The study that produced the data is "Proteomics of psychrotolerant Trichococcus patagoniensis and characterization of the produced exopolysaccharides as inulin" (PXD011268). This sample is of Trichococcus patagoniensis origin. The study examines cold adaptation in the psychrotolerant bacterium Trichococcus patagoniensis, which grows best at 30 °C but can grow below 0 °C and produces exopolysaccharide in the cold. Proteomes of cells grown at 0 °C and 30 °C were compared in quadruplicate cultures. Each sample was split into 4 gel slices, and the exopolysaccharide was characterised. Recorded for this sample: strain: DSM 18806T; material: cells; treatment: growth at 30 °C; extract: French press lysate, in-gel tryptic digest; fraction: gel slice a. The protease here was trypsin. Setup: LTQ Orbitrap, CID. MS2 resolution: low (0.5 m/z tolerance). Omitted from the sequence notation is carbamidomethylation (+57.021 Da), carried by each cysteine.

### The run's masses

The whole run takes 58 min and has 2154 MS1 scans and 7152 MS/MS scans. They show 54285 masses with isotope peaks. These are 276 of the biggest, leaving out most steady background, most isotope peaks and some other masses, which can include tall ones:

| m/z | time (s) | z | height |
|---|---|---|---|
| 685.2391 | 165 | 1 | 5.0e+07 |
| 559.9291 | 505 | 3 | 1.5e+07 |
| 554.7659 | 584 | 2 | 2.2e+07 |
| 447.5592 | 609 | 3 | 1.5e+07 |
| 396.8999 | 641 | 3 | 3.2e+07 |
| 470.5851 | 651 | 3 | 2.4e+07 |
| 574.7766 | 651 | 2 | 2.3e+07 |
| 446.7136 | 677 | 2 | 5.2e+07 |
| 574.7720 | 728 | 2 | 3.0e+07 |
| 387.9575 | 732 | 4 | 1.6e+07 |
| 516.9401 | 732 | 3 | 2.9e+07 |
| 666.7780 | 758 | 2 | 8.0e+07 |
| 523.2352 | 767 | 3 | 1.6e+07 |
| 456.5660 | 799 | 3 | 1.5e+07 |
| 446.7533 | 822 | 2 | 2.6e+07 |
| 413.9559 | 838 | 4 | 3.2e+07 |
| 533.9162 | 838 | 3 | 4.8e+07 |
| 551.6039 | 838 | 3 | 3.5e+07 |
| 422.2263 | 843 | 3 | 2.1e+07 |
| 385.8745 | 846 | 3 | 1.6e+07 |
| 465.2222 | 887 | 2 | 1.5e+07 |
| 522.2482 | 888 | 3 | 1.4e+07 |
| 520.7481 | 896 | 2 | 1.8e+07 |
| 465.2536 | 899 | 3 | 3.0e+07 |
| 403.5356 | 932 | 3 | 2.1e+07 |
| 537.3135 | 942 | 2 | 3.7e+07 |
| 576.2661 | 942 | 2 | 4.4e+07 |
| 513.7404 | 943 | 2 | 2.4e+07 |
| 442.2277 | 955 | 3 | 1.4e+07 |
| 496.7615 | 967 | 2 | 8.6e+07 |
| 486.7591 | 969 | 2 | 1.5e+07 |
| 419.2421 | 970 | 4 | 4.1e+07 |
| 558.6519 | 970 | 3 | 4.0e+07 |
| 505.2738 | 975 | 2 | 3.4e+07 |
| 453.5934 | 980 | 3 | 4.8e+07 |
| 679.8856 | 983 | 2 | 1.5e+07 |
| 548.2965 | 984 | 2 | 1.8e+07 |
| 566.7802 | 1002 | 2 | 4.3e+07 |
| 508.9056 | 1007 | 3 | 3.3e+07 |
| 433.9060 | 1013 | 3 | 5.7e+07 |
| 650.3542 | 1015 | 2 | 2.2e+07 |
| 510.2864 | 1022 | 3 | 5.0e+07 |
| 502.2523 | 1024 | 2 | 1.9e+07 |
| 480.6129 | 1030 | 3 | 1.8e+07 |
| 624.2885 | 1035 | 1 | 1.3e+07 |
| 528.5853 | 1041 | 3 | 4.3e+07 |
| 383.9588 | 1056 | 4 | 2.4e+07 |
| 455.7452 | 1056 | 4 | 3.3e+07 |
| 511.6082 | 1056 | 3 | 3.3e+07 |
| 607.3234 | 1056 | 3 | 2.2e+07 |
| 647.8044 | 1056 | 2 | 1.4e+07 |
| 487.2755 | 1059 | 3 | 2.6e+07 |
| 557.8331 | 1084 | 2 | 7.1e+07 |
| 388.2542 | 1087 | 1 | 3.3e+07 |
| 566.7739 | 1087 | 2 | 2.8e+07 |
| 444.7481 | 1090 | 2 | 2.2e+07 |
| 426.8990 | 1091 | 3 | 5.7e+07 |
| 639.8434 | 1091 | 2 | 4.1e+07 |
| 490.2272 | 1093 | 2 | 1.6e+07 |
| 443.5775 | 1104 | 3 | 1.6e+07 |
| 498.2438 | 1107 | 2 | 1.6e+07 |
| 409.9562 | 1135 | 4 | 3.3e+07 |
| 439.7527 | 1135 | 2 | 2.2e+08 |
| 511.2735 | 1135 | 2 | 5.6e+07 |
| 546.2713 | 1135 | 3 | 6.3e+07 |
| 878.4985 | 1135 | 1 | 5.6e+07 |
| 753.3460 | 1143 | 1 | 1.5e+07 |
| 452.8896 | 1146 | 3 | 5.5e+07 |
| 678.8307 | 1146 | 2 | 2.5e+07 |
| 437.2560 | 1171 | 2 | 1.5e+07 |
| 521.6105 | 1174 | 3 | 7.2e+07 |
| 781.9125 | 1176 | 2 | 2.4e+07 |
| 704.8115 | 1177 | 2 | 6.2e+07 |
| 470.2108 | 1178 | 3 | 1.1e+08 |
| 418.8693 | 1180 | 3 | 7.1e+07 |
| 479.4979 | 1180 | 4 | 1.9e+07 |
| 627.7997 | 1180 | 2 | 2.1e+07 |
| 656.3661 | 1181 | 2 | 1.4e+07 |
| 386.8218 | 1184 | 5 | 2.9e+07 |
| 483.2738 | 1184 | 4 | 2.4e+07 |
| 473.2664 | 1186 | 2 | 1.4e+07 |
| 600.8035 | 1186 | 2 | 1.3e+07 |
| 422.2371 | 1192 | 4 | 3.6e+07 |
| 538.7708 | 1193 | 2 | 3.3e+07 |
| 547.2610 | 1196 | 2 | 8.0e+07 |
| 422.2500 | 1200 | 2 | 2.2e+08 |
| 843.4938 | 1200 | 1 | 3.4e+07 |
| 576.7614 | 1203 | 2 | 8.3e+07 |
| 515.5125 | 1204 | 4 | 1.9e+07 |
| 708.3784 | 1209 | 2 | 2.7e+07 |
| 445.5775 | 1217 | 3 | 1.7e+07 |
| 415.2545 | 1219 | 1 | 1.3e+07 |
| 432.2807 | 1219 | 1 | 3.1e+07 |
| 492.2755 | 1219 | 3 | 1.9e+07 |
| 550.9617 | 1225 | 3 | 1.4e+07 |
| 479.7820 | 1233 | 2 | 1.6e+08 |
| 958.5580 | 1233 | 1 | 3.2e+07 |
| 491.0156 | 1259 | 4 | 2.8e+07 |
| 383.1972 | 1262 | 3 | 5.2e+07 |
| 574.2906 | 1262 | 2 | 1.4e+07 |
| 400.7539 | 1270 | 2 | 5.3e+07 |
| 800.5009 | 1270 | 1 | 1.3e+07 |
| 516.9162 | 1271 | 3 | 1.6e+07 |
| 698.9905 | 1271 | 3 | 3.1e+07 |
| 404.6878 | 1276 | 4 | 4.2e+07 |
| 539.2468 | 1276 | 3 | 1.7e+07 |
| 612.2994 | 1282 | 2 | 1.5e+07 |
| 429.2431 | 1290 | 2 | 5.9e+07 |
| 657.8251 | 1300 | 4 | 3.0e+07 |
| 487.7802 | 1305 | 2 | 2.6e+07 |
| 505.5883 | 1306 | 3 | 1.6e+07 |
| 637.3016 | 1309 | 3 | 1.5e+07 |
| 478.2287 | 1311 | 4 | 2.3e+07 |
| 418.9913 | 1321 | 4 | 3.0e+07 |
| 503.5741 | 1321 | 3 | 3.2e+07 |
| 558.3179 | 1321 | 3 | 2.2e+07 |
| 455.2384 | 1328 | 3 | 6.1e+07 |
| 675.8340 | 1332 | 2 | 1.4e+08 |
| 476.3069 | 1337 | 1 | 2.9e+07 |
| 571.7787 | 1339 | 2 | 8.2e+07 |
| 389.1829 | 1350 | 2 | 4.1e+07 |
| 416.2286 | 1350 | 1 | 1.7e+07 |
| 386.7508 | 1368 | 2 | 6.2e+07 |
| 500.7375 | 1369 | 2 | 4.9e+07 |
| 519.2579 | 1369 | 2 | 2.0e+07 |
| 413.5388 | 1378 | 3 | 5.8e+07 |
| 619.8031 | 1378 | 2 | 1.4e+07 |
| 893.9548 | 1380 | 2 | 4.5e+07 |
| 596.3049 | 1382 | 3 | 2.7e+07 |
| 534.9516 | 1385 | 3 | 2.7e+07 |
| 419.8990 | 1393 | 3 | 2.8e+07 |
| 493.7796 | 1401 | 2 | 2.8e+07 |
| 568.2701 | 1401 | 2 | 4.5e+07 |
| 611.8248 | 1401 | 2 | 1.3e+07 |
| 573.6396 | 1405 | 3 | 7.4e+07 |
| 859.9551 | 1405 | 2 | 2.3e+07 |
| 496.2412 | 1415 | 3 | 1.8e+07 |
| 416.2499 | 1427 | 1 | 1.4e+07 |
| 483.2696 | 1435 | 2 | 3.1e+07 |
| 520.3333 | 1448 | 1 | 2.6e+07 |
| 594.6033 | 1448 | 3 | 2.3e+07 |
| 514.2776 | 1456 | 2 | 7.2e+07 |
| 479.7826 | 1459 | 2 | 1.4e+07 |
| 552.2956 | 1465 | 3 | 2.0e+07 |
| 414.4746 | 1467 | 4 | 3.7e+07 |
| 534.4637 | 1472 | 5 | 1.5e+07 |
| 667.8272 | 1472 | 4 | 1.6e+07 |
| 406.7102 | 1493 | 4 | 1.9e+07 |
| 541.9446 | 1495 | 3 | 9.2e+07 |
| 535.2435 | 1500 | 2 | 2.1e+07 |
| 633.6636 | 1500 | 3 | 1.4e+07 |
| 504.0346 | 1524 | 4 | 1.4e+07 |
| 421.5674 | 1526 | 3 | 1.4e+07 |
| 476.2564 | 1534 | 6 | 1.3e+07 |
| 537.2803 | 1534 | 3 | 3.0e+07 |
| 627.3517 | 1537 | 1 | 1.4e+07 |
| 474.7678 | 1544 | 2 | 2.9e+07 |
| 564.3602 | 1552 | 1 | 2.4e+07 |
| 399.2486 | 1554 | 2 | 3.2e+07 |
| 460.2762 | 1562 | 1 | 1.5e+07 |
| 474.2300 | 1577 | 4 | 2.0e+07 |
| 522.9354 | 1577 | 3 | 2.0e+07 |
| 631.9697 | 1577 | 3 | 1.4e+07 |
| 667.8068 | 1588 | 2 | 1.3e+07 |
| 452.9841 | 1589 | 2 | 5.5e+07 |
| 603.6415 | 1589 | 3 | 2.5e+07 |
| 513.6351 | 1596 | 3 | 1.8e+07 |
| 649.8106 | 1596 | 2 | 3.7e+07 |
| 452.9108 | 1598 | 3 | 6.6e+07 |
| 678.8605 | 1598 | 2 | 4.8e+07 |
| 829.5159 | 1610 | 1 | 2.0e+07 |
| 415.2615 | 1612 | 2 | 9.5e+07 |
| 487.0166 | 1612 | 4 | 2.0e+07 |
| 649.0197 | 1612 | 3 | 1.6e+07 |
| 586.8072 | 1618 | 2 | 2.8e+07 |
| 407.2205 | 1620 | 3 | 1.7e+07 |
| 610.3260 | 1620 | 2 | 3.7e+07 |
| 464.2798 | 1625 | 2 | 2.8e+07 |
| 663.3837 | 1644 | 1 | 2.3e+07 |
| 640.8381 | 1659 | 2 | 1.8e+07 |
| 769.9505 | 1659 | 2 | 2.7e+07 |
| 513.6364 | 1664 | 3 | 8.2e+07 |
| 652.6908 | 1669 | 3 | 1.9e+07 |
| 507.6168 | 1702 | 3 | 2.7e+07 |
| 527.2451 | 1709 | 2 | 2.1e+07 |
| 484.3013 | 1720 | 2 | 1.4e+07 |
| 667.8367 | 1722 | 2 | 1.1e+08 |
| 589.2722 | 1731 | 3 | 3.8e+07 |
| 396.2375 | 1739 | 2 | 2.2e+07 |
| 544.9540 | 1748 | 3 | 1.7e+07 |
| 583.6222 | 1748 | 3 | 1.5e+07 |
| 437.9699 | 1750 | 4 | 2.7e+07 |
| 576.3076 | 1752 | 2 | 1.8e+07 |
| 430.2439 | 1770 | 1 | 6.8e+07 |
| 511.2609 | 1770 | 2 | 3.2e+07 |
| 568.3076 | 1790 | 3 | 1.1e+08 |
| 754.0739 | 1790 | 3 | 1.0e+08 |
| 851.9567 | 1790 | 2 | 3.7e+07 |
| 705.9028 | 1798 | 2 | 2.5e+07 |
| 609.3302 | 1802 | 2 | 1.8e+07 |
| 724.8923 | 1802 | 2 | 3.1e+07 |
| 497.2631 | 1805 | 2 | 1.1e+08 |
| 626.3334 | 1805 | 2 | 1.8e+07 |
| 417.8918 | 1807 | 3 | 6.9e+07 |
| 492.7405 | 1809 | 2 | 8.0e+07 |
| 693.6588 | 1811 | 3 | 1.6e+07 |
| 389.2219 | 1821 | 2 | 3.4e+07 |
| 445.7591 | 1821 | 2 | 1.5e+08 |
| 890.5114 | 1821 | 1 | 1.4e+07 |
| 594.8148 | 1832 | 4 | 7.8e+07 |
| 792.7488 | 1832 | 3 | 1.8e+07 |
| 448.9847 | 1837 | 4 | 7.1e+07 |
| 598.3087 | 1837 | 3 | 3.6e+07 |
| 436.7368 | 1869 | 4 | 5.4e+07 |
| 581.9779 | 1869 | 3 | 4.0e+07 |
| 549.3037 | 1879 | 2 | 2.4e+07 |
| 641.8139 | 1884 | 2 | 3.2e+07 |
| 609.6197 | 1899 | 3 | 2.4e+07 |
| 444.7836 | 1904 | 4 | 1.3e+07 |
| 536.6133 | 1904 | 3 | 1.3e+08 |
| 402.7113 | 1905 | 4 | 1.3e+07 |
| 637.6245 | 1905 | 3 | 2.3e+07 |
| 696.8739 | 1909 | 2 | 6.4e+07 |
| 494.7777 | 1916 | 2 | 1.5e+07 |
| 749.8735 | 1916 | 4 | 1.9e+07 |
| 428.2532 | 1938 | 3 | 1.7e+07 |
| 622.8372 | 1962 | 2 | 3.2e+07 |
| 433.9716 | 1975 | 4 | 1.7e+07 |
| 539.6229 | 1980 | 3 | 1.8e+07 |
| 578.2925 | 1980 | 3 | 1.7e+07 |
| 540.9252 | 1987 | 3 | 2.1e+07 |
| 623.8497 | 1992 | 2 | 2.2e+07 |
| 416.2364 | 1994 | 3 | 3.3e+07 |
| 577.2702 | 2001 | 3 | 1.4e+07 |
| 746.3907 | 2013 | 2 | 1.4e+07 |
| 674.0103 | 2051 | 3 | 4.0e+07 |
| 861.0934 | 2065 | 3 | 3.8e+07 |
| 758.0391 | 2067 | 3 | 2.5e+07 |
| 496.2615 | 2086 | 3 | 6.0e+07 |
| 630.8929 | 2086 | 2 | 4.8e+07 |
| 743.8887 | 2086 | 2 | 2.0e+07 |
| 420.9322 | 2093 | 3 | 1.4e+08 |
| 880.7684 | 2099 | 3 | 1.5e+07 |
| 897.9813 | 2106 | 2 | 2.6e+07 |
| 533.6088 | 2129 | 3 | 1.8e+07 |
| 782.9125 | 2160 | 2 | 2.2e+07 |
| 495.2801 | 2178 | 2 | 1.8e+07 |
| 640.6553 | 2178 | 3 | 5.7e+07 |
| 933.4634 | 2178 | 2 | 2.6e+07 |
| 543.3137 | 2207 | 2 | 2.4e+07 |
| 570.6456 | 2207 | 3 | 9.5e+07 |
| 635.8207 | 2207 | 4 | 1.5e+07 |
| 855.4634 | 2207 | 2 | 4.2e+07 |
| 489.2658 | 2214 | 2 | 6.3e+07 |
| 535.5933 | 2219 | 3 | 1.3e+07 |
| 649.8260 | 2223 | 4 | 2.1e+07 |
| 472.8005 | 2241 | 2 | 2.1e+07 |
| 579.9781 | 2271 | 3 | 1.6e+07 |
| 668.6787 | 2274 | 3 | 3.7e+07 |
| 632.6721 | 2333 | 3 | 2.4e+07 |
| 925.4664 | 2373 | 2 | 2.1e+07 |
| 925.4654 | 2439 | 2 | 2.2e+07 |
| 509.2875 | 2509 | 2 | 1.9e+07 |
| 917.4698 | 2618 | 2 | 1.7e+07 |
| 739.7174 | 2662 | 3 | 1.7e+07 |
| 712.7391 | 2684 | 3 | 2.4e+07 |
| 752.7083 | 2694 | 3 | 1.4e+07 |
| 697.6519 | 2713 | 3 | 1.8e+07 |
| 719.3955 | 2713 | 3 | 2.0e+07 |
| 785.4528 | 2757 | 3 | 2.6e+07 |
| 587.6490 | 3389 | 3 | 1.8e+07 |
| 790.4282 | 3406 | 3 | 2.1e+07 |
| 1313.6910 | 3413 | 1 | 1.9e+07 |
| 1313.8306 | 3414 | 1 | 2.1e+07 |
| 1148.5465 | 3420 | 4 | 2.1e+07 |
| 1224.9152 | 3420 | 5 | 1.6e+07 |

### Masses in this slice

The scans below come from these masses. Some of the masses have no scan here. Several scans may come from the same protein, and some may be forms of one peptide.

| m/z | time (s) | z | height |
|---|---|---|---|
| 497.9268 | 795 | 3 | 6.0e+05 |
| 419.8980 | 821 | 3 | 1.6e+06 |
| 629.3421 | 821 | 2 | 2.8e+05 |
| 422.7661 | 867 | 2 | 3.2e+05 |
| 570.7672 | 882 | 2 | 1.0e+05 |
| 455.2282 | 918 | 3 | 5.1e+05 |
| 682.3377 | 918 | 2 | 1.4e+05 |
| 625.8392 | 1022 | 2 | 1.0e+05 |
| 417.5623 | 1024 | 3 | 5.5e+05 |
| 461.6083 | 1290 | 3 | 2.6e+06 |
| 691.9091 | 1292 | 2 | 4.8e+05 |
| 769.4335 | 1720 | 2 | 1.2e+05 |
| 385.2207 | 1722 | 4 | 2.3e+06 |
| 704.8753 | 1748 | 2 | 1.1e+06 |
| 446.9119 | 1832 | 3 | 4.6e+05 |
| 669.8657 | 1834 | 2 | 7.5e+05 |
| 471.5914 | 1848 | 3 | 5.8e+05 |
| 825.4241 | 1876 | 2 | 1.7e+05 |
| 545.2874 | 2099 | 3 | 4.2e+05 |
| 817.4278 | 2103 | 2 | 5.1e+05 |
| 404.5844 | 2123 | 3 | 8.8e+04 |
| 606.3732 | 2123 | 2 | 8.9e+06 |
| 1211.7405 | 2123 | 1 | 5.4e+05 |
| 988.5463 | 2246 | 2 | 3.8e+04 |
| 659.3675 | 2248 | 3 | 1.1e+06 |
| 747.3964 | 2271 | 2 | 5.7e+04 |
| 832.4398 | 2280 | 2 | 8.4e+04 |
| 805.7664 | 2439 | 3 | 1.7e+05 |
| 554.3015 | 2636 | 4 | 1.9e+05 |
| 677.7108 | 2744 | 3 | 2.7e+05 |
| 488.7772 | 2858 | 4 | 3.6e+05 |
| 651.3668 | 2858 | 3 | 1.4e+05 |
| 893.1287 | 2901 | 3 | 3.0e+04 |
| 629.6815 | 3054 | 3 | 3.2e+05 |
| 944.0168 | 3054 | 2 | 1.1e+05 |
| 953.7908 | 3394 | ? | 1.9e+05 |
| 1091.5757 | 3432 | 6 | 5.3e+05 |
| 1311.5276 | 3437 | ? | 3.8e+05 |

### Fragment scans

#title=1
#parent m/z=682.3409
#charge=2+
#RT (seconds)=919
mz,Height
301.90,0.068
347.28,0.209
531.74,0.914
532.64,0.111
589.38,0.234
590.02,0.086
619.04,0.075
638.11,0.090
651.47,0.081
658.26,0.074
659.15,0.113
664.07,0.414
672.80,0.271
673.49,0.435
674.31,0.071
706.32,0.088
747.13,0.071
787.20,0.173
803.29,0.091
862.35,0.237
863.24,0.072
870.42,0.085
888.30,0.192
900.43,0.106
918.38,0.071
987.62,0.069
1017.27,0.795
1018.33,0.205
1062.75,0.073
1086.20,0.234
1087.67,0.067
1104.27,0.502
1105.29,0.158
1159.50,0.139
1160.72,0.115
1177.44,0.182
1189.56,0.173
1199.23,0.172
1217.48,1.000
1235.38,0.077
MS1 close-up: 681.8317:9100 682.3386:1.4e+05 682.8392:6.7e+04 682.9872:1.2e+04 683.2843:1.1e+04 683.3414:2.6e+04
Putative IDs:
1. SVDAERETESLK - 0.99
Ion assignments: b3+ at 301.90 | y3+ at 347.28 | y9++ at 531.74 | y10++ at 589.38 | b6+ at 658.26 | p-H2O++ at 673.49 | y6+ at 706.32 | b7+ at 787.20 | y7+ at 862.35 | y7+ isotope at 863.24 | b8+ at 888.30 | b9+ at 1017.27 | b9+ isotope at 1018.33 | b10+ at 1104.27 | b10+ isotope at 1105.29 | y10-H2O+ at 1159.50 | y10+ at 1177.44 | b11+ at 1217.48

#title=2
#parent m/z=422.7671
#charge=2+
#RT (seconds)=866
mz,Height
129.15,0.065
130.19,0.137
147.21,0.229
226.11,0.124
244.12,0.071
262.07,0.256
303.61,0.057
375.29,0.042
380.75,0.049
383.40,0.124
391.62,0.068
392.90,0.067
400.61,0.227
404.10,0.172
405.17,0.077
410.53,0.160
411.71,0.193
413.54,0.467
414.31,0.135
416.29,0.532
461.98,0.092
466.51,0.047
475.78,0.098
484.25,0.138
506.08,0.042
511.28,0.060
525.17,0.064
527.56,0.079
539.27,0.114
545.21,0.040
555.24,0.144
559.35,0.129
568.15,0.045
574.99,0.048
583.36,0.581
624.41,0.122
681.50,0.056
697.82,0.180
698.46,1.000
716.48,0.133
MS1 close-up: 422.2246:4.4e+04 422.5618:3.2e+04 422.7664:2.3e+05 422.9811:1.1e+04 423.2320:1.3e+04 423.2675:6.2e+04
Putative IDs:
1. RLITVDK - 0.99
Ion assignments: y1+ at 147.21 | y2-H2O+ at 244.12 | y2+ at 262.07 | b3+ at 383.40 | p-H2O++ at 413.54 | y4+ at 461.98 | b4+ at 484.25 | b5+ at 583.36 | b6-NH3+ at 681.50 | b6+ at 698.46

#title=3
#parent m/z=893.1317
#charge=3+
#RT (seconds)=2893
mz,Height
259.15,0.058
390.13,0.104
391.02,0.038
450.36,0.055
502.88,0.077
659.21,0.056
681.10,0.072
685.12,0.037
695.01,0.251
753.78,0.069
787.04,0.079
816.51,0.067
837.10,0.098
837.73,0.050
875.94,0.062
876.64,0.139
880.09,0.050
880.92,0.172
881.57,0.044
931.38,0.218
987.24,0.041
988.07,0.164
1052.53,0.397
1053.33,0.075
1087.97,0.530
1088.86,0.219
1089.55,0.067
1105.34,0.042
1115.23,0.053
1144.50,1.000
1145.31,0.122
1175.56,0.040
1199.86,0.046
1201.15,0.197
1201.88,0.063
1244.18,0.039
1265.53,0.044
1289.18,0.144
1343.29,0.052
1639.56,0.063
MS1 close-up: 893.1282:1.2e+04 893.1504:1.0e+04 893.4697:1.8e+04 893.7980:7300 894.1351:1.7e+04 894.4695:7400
Putative IDs:
1. M[+15.9949]EILAELTSTIAAPREELSQYAPK - 0.99
Ion assignments: b3+ at 390.13 | b3+ isotope at 391.02 | b6-H2O+ at 685.12 | y12++ at 695.01 | y14++ at 787.04 | y15++ at 837.10 | y16++ at 880.92 | y17++ at 931.38 | y18++ at 988.07 | y19++ at 1052.53 | y20++ at 1087.97 | b10+ at 1105.34 | y21++ at 1144.50 | y22++ at 1201.15 | y23++ at 1265.53

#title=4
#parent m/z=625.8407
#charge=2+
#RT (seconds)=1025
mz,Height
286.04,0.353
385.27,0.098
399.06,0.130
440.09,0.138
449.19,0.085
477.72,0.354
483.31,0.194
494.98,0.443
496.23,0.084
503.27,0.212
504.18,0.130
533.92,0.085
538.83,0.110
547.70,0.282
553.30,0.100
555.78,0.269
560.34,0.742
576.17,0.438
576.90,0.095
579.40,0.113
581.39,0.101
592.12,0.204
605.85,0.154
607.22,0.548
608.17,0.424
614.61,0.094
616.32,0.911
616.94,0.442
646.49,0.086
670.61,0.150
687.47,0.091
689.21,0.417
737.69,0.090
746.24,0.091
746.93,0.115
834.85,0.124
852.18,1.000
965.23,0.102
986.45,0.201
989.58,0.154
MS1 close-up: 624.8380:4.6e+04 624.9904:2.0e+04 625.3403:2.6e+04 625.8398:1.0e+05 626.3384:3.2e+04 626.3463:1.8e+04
Putative IDs:
1. VGEIYEGTVKR - 0.99
Ion assignments: b3+ at 286.04 | b4+ at 399.06 | y8++ at 483.31 | y4+ at 503.27 | b10++ or y9-H2O++ at 538.83 | y9++ at 547.70 | y5+ at 560.34 | y10++ at 576.17 | p-H2O++ at 616.94 | y6+ at 689.21 | y7+ at 852.18 | y8+ at 965.23

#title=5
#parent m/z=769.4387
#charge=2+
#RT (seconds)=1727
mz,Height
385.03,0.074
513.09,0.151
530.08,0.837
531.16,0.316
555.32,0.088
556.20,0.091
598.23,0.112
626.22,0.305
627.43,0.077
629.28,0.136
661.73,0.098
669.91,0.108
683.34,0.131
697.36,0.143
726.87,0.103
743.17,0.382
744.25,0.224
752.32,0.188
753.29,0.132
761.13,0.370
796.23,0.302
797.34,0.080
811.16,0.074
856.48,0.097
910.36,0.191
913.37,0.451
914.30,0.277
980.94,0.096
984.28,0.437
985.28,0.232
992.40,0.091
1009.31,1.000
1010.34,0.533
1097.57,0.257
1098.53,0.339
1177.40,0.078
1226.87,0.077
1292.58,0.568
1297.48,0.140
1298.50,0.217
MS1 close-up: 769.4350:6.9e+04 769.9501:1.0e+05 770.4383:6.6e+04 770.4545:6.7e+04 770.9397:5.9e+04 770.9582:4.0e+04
Putative IDs:
1. AKQIIEELTHEVK - 0.98
Ion assignments: y11++ at 669.91 | b6+ at 683.34 | y8+ at 984.28 | y8+ isotope at 985.28 | y9+ at 1097.57 | b11+ at 1292.58

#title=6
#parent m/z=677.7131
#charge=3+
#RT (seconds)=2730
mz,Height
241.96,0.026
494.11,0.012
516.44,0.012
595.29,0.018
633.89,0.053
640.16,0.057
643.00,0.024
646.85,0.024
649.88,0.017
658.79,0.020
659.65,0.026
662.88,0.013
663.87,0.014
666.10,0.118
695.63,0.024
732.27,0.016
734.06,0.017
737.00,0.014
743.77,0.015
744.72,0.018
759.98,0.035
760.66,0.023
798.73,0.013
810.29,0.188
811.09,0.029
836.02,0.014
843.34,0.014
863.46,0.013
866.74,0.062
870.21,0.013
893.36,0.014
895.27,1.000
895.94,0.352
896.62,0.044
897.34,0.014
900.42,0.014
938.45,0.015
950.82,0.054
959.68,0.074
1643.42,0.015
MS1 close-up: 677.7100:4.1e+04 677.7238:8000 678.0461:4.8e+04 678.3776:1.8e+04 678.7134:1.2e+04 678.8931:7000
Putative IDs:
1. IQGITEQILTEALM[+15.9949]QAKK - 0.90
Ion assignments: b2+ at 241.96 | y12++ at 695.63 | y13++ at 759.98 | y14++ at 810.29 | y16++ at 895.27 | y17++ at 959.68

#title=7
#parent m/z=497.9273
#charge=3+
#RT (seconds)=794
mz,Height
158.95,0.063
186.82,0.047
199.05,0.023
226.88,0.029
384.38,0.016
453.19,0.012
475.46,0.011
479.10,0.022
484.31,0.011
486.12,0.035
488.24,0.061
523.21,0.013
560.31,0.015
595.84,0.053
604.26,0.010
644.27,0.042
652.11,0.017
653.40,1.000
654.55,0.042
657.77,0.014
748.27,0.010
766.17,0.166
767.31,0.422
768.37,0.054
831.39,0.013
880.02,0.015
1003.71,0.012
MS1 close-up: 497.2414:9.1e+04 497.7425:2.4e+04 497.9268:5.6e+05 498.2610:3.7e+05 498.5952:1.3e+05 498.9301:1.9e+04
Putative IDs:
1. SVDAERETESLKK - 0.90
Ion assignments: a2+ at 158.95 | y10++ at 595.84 | y11-H2O++ at 644.27 | y11++ at 653.40

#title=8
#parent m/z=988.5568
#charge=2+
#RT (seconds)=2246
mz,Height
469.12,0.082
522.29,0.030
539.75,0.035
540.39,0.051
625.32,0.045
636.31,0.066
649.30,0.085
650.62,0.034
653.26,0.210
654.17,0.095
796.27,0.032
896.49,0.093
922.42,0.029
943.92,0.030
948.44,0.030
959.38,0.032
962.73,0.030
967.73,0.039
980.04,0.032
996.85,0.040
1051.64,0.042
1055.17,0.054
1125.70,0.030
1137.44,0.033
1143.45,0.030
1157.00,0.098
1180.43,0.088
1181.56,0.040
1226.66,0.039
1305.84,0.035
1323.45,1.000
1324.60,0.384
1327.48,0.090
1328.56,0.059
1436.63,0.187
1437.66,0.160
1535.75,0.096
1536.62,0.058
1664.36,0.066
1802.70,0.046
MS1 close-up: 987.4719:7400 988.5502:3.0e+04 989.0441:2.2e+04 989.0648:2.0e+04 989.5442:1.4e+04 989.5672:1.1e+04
Putative IDs:
1. ALKQVIPTEAEFPYTIR - 0.90
Ion assignments: b5-H2O+ at 522.29 | b5+ at 540.39 | a6+ at 625.32 | b6-NH3+ at 636.31 | y5+ at 649.30 | b6+ at 653.26 | b6+ isotope at 654.17 | y6+ at 796.27 | y15++ at 896.49 | y16-H2O++ at 943.92 | b10+ at 1051.64 | y9+ at 1125.70 | b11+ at 1180.43 | b11+ isotope at 1181.56 | y10+ at 1226.66 | y11+ at 1323.45 | y11+ isotope at 1324.60 | b12+ at 1327.48 | b12+ isotope at 1328.56 | y12+ at 1436.63 | y12+ isotope at 1437.66 | y13+ at 1535.75 | y13+ isotope at 1536.62

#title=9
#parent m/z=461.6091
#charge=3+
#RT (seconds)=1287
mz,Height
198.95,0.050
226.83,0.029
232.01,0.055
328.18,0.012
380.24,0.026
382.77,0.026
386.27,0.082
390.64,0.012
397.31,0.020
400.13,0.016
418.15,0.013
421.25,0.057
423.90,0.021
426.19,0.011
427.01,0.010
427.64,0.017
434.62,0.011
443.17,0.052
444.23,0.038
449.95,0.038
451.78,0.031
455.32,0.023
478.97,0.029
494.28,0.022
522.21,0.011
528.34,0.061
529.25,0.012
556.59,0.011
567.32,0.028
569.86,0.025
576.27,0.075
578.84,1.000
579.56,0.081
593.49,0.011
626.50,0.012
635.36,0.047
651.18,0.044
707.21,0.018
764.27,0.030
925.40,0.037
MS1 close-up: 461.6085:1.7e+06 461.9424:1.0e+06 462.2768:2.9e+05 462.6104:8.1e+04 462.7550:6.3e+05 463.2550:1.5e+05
Putative IDs:
1. LITVDKIRPDGR - 0.99
Ion assignments: a2+ at 198.95 | y2+ at 232.01 | y10+++ at 386.27 | y7++ at 421.25 | y8++ at 478.97 | y9++ at 528.34 | b10-H2O++ at 567.32 | y10-H2O++ at 569.86 | b10++ at 576.27 | y10++ at 578.84 | y11++ at 635.36

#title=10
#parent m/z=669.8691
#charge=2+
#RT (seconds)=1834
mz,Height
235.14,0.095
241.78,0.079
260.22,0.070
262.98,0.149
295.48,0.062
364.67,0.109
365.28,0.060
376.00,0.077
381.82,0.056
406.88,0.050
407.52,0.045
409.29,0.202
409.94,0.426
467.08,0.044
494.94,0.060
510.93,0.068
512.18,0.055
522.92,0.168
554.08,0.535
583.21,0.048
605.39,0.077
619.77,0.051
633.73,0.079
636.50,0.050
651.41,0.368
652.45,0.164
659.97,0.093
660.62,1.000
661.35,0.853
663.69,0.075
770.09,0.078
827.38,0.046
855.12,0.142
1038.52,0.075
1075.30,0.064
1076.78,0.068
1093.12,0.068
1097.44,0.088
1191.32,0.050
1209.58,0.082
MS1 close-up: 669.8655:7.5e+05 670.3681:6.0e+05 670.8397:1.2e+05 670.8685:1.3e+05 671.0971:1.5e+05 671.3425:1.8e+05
Putative IDs:
1. QIIEELTHEVK - 0.95
Ion assignments: b2+ at 241.78 | b4-NH3+ at 467.08 | y4-NH3+ at 494.94 | p-H2O++ at 660.62 | b7+ at 827.38 | y7+ at 855.12 | b9-H2O+ at 1075.30 | b9+ at 1093.12 | y9+ at 1097.44

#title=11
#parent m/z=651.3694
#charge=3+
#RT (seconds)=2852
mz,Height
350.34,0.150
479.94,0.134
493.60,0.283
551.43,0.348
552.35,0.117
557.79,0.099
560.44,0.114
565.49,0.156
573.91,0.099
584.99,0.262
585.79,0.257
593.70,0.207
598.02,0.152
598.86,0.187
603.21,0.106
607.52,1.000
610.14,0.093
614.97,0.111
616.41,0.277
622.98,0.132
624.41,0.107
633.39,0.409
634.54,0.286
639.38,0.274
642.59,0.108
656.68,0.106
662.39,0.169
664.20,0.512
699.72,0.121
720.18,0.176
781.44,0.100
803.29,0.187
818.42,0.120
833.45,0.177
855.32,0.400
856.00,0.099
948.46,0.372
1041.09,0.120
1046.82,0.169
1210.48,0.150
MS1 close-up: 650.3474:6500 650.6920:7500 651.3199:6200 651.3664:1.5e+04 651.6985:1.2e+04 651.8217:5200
Putative IDs:
1. EIGHKDAPGVDILAILYK - 0.90
Ion assignments: b11-H2O++ or y15+++ at 551.43 | b11++ at 560.44 | y5+ at 607.52 | b13-H2O++ at 664.20 | y6+ at 720.18 | y7+ at 833.45 | y16++ at 855.32 | y8+ at 948.46

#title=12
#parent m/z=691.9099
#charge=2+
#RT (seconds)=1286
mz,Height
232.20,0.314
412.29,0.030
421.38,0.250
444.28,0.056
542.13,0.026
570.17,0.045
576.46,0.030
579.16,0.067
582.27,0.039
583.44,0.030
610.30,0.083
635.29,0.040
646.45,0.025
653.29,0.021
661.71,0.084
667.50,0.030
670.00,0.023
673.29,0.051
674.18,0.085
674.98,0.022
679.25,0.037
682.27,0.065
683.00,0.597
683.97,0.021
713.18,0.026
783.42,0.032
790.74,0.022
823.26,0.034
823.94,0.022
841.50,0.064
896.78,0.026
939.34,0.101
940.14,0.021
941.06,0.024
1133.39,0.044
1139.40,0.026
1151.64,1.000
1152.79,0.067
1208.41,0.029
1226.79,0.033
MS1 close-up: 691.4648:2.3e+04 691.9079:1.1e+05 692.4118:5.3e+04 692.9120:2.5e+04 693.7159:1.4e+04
Same neutral mass as scan 9, in a different charge state and at about the same time. The peaks in common include that scan's y2+, y7++ and y11++.
Putative IDs:
1. LITVDKIRPDGR - 0.99
Ion assignments: y2+ at 232.20 | y7++ at 421.38 | y4+ at 444.28 | b5+ at 542.13 | y5-H2O+ at 582.27 | y11++ at 635.29 | b6-NH3+ at 653.29 | p-H2O++ at 683.00 | b7+ at 783.42 | y7+ at 841.50 | b8+ or y8-NH3+ at 939.34 | b10+ at 1151.64 | b10+ isotope at 1152.79

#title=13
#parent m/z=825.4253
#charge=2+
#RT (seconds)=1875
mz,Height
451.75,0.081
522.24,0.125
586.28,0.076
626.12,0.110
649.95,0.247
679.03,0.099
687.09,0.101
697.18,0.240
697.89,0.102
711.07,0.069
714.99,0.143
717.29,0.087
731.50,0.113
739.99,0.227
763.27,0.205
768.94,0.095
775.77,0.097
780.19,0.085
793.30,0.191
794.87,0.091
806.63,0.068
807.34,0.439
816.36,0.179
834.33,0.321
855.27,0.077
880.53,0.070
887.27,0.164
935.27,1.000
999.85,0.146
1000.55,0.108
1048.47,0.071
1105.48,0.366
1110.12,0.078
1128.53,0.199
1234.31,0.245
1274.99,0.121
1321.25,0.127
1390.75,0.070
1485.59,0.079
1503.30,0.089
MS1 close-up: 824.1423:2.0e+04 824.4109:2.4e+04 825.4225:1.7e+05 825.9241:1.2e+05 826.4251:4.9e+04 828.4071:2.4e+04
Putative IDs:
1. VAGTSEGITALQM[+15.9949]DIK - 0.99
Ion assignments: y4+ at 522.24 | b8-H2O+ at 697.18 | y6+ at 763.27 | y15++ at 775.77 | y7+ at 834.33 | b10+ at 887.27 | y8+ at 935.27 | b11+ at 1000.55 | y9+ at 1048.47 | y10+ at 1105.48 | b12+ at 1128.53 | y11+ at 1234.31 | b14+ at 1390.75 | b15-H2O+ at 1485.59

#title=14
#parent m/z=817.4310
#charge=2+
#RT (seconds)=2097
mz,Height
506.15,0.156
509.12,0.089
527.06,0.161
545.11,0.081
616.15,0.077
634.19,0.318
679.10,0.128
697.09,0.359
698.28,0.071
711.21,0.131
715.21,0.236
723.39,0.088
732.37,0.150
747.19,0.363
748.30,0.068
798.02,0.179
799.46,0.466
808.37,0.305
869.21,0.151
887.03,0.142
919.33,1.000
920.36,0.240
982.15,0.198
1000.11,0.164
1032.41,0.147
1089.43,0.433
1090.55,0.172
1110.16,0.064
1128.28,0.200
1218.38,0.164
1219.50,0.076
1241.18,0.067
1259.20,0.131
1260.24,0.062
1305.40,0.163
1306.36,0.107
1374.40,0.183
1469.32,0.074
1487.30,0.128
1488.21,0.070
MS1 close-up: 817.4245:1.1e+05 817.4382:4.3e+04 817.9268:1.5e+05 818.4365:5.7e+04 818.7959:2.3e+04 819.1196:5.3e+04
Relative to scan 13, the neutral mass is about 15.99 Da lighter. Shared peaks include scan 13's b10+, b11+ and b12+. Shifted by that mass: scan 13's b14+ to 1374.40, y4+ to 506.15, y6+ to 747.19, y8+ to 919.33, y9+ to 1032.41.
Putative IDs:
1. VAGTSEGITALQMDIK - 0.99
Ion assignments: y4+ at 506.15 | b6-H2O+ at 527.06 | b6+ at 545.11 | y5-H2O+ at 616.15 | y5+ at 634.19 | b8-H2O+ at 697.09 | b8-H2O+ isotope at 698.28 | b8+ at 715.21 | y14-H2O++ at 723.39 | y14++ at 732.37 | y6+ at 747.19 | y6+ isotope at 748.30 | p-H2O++ at 808.37 | b10-H2O+ at 869.21 | b10+ at 887.03 | y8+ at 919.33 | y8+ isotope at 920.36 | b11-H2O+ at 982.15 | b11+ at 1000.11 | y9+ at 1032.41 | y10+ at 1089.43 | y10+ isotope at 1090.55 | b12-H2O+ at 1110.16 | b12+ at 1128.28 | y11+ at 1218.38 | y11+ isotope at 1219.50 | b13-H2O+ at 1241.18 | b13+ at 1259.20 | b13+ isotope at 1260.24 | y12+ at 1305.40 | y12+ isotope at 1306.36 | b14+ at 1374.40 | b15-H2O+ at 1469.32 | b15+ at 1487.30 | b15+ isotope at 1488.21

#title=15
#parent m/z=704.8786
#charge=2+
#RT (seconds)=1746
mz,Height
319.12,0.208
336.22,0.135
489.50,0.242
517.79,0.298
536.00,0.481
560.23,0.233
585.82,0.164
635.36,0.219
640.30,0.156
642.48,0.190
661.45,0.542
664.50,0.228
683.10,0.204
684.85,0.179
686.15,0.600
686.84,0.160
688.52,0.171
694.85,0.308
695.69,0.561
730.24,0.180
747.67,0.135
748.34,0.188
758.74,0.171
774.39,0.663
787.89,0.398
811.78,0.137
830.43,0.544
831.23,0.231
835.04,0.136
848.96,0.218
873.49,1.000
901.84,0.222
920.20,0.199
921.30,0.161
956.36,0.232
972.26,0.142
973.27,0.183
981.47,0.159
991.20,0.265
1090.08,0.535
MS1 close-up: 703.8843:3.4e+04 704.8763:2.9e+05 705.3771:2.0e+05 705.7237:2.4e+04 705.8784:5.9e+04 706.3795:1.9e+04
Putative IDs:
1. YGDTVVLTAAVGSR - 0.99
Ion assignments: y3+ at 319.12 | b3+ at 336.22 | b5+ at 536.00 | y6+ at 560.23 | b6+ at 635.36 | y7+ at 661.45 | p-H2O++ at 695.69 | b7-H2O+ at 730.24 | b7+ at 748.34 | y8+ at 774.39 | y9+ at 873.49

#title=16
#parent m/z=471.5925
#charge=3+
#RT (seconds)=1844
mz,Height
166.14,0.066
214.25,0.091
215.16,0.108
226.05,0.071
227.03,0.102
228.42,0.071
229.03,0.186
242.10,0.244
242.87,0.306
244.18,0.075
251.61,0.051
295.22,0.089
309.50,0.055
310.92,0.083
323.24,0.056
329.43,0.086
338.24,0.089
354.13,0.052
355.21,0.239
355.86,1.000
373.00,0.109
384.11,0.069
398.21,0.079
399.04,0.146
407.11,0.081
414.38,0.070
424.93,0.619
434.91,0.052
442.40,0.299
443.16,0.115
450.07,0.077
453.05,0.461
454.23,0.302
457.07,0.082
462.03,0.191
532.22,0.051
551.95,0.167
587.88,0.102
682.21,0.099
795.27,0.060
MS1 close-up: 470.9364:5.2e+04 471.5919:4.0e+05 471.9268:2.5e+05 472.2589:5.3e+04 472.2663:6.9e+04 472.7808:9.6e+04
Putative IDs:
1. M[+15.9949]YSVGKIPGGFIK - 0.90
Ion assignments: y2-H2O+ at 242.10 | y6++ at 309.50 | b2+ at 310.92 | y3+ at 407.11 | y11++ at 551.95 | b6+ at 682.21 | b7+ at 795.27

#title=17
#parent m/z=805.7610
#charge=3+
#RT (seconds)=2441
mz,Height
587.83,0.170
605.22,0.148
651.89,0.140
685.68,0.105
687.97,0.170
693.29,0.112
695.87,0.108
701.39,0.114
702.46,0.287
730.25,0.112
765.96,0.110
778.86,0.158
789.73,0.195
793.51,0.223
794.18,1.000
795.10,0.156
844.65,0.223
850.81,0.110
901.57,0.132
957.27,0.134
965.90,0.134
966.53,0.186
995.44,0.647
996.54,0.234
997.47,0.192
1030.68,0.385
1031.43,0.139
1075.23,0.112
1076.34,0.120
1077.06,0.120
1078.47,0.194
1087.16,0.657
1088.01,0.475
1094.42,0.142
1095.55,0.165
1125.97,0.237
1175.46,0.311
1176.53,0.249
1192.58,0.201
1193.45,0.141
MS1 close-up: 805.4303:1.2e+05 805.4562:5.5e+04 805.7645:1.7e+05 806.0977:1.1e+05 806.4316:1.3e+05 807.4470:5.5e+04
Putative IDs:
1. QIIEELTHEVKVGEIYEGTVK isolated at M+1 - 0.65
2. Q[+0.9840]IIEELTHEVKVGEIYEGTVK - 0.20
Ion assignments, taking the likeliest candidate: y14++ at 794.18 | y16++ at 901.57 | y17++ at 965.90 | y9+ at 995.44 | y9+ isotope at 996.54 | y18++ at 1030.68 | y19++ at 1087.16 | y10+ at 1094.42 | b10+ at 1192.58 | b10+ isotope at 1193.45

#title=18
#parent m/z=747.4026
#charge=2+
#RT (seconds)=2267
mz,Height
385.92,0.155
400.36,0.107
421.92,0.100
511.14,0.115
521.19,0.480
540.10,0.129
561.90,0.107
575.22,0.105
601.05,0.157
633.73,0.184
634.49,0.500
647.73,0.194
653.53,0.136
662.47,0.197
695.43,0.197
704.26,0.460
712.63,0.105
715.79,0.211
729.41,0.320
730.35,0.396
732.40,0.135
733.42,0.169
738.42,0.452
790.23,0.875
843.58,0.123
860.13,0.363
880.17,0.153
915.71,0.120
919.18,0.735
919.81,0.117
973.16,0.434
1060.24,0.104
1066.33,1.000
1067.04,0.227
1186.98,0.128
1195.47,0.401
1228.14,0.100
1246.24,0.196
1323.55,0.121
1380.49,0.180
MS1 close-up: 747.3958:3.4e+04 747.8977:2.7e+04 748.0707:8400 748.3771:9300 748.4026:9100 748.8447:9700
Putative IDs:
1. IGQEFEGVISSVTK - 0.99
Ion assignments: y5+ at 521.19 | b5+ at 575.22 | y12++ at 662.47 | b6+ at 704.26 | y7+ at 733.42 | p-H2O++ at 738.42 | y8+ at 790.23 | b8+ at 860.13 | y9+ at 919.18 | b9+ at 973.16 | b10+ at 1060.24 | y10+ at 1066.33 | y11+ at 1195.47 | b12+ at 1246.24 | y12+ at 1323.55 | y13+ at 1380.49

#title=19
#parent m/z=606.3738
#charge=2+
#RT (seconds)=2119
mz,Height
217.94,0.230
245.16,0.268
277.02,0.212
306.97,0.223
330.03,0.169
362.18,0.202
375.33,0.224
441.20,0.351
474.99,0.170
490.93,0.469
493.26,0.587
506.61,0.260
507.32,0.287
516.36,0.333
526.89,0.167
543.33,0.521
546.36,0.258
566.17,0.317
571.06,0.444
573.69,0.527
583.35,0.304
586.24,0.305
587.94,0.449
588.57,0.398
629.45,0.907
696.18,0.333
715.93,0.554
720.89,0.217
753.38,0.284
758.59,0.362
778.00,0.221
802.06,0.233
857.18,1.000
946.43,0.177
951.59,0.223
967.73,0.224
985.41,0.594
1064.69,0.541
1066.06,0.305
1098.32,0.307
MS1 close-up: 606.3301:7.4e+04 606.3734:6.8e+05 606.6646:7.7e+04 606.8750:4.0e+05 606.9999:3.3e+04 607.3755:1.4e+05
Putative IDs:
1. LLQVEIGQLAK - 0.99
Ion assignments: y2+ at 217.94 | y4-H2O+ at 441.20 | y9++ at 493.26 | y5+ at 516.36 | b5+ at 583.35 | y6+ at 629.45 | b7+ at 753.38 | y7+ at 758.59 | y9+ at 985.41

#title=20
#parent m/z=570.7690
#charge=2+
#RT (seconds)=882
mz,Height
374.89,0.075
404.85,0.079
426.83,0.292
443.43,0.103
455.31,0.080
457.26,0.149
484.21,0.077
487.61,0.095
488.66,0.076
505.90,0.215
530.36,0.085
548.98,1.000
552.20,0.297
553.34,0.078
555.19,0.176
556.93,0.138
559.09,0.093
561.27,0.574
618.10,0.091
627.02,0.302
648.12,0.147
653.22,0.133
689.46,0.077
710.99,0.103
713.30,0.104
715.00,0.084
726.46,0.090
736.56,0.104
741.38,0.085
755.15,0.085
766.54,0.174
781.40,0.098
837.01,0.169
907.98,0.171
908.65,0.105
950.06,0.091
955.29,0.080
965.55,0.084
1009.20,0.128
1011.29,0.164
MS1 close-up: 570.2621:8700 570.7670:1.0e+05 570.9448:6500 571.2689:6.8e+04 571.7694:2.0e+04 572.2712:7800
Putative IDs:
1. MTAAIM[+15.9949]TEEK - 0.99
Ion assignments: b4+ at 374.89 | y3+ at 404.85 | y4+ at 505.90 | p-H2O++ at 561.27 | y5+ at 653.22 | y9+ at 1009.20

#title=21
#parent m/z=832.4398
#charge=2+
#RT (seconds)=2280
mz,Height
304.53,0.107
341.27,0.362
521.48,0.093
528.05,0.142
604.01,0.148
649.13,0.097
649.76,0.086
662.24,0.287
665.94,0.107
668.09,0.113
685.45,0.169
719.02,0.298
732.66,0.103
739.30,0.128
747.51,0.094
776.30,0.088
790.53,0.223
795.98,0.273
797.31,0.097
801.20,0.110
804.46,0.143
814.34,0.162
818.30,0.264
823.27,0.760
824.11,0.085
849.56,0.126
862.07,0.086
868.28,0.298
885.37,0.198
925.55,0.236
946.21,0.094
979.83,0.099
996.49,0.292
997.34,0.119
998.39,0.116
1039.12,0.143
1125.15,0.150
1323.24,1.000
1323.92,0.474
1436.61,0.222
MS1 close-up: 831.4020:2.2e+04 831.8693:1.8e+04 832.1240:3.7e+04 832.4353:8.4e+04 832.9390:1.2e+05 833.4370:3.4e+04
Relative to scan 8, the neutral mass is about 312.23 Da lighter. Recurring here: scan 8's y5+, y11+ and y12+. Shifted by that mass: that scan's b6+ to 341.27 (b3+ here), b10+ to 739.30 (b7+ here), b11+ to 868.28 (b8+ here).
Putative IDs:
1. QVIPTEAEFPYTIR - 0.99
Ion assignments: b3+ at 341.27 | y5+ at 649.13 | y11++ at 662.24 | b6+ at 668.09 | y12++ at 719.02 | b7+ at 739.30 | p-H2O++ at 823.27 | b8+ at 868.28 | y7+ at 925.55 | y8+ at 996.49 | y11+ at 1323.24 | y12+ at 1436.61

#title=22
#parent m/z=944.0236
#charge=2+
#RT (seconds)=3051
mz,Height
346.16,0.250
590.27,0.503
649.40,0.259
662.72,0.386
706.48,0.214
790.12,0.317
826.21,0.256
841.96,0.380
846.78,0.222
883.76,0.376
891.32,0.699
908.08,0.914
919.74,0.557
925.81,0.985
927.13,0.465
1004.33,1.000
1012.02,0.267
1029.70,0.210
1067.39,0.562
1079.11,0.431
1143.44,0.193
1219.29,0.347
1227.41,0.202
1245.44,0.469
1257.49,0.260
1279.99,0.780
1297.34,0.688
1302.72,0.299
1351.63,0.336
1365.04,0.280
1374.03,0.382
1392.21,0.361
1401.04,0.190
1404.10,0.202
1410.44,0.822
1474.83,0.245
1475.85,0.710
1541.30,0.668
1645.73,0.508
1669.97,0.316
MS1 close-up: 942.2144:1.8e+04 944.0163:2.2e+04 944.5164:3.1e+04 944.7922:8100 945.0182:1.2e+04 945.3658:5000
Putative IDs:
1. IQGITEQILTEALMQAK - 0.99
Ion assignments: y3+ at 346.16 | y5+ at 590.27 | y7+ at 790.12 | y8+ at 891.32 | y9+ at 1004.33 | y11-H2O+ at 1227.41 | y11+ at 1245.44 | b12+ at 1297.34 | b13+ at 1410.44 | y13+ at 1475.85 | y15+ at 1645.73 | b15+ at 1669.97

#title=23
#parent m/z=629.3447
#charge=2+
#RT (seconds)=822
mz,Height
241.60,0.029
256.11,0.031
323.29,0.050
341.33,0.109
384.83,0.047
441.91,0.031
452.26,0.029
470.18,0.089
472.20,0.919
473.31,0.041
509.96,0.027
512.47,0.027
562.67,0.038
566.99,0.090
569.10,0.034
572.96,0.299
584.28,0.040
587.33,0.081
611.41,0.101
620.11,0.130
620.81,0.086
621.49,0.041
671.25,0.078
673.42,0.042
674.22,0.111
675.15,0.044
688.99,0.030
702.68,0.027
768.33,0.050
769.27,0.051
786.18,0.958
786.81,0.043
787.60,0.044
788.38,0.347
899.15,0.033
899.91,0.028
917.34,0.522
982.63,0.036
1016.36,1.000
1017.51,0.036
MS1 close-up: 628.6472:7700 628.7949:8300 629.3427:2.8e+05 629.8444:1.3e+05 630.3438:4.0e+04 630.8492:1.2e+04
Putative IDs:
1. IKVENSDPVTR - 0.99
Ion assignments: b3-H2O+ at 323.29 | b3+ at 341.33 | b4-H2O+ at 452.26 | b4+ at 470.18 | y4+ at 472.20 | y4+ isotope at 473.31 | y5-H2O+ at 569.10 | y10++ at 572.96 | b5+ at 584.28 | y5+ at 587.33 | p-H2O++ at 620.11 | b6+ at 671.25 | y6+ at 674.22 | y6+ isotope at 675.15 | b7-H2O+ at 768.33 | b7-NH3+ at 769.27 | b7+ at 786.18 | y7+ at 788.38 | y8+ at 917.34 | b9+ at 982.63 | y9+ at 1016.36 | y9+ isotope at 1017.51

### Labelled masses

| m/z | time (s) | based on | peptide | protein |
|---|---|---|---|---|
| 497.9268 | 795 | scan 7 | SVDAERETESLKK | rnr |
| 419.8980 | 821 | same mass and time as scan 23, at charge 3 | IKVENSDPVTR | rnr |
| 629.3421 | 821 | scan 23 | IKVENSDPVTR | rnr |
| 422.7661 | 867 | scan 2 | RLITVDK | pnp |
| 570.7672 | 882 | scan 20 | MTAAIM[+15.9949]TEEK | pnp |
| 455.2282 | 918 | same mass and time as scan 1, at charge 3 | SVDAERETESLK | rnr |
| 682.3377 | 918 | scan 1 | SVDAERETESLK | rnr |
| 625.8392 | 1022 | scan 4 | VGEIYEGTVKR | pnp |
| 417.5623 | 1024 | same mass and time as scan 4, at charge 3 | VGEIYEGTVKR | pnp |
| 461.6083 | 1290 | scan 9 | LITVDKIRPDGR | pnp |
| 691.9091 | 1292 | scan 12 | LITVDKIRPDGR | pnp |
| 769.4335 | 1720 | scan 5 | AKQIIEELTHEVK | pnp |
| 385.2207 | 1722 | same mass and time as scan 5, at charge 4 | AKQIIEELTHEVK | pnp |
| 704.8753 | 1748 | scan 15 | YGDTVVLTAAVGSR | pnp |
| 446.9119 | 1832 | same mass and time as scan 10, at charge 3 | QIIEELTHEVK | pnp |
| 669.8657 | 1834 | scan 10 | QIIEELTHEVK | pnp |
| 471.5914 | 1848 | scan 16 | M[+15.9949]YSVGKIPGGFIK | pnp |
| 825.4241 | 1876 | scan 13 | VAGTSEGITALQM[+15.9949]DIK | pnp |
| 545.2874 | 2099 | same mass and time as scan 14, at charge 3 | VAGTSEGITALQMDIK | pnp |
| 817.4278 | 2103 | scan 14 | VAGTSEGITALQMDIK | pnp |
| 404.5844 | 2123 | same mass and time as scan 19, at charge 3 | LLQVEIGQLAK | pnp |
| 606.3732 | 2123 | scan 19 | LLQVEIGQLAK | pnp |
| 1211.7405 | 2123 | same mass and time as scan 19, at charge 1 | LLQVEIGQLAK | pnp |
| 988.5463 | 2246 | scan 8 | ALKQVIPTEAEFPYTIR | pnp |
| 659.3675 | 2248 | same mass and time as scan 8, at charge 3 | ALKQVIPTEAEFPYTIR | pnp |
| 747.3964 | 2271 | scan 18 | IGQEFEGVISSVTK | rnr |
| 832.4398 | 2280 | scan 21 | QVIPTEAEFPYTIR | pnp |
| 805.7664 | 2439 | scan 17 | QIIEELTHEVKVGEIYEGTVK isolated at M+1 (uncertain) | pnp |
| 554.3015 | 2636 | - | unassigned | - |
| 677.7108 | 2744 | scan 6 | IQGITEQILTEALM[+15.9949]QAKK | pnp |
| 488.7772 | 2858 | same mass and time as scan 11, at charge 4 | EIGHKDAPGVDILAILYK | rnr |
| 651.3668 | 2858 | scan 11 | EIGHKDAPGVDILAILYK | rnr |
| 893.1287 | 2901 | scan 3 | M[+15.9949]EILAELTSTIAAPREELSQYAPK | pnp |
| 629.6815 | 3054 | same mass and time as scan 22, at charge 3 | IQGITEQILTEALMQAK | pnp |
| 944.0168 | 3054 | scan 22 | IQGITEQILTEALMQAK | pnp |
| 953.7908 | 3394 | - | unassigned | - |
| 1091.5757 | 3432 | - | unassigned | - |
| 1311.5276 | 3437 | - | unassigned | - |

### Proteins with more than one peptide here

- Scans 1, 7, 11, 18 and 23: 5 peptides of Ribonuclease R (rnr, A0A2T5IN73). These scans cover residues 214-231, 619-631, 639-652 and 703-713 of its 788 residues.
- Scans 2, 3, 4, 5, 6, 8, 9, 10, 12, 13, 14, 15, 16, 17, 19, 20, 21 and 22: 16 peptides of Polyribonucleotide nucleotidyltransferase (pnp, A0A2T5IRH4). These scans cover residues 15-25, 35-48, 66-78, 253-262, 311-323, 414-430, 499-532, 535-558 and 612-635 of its 702 residues.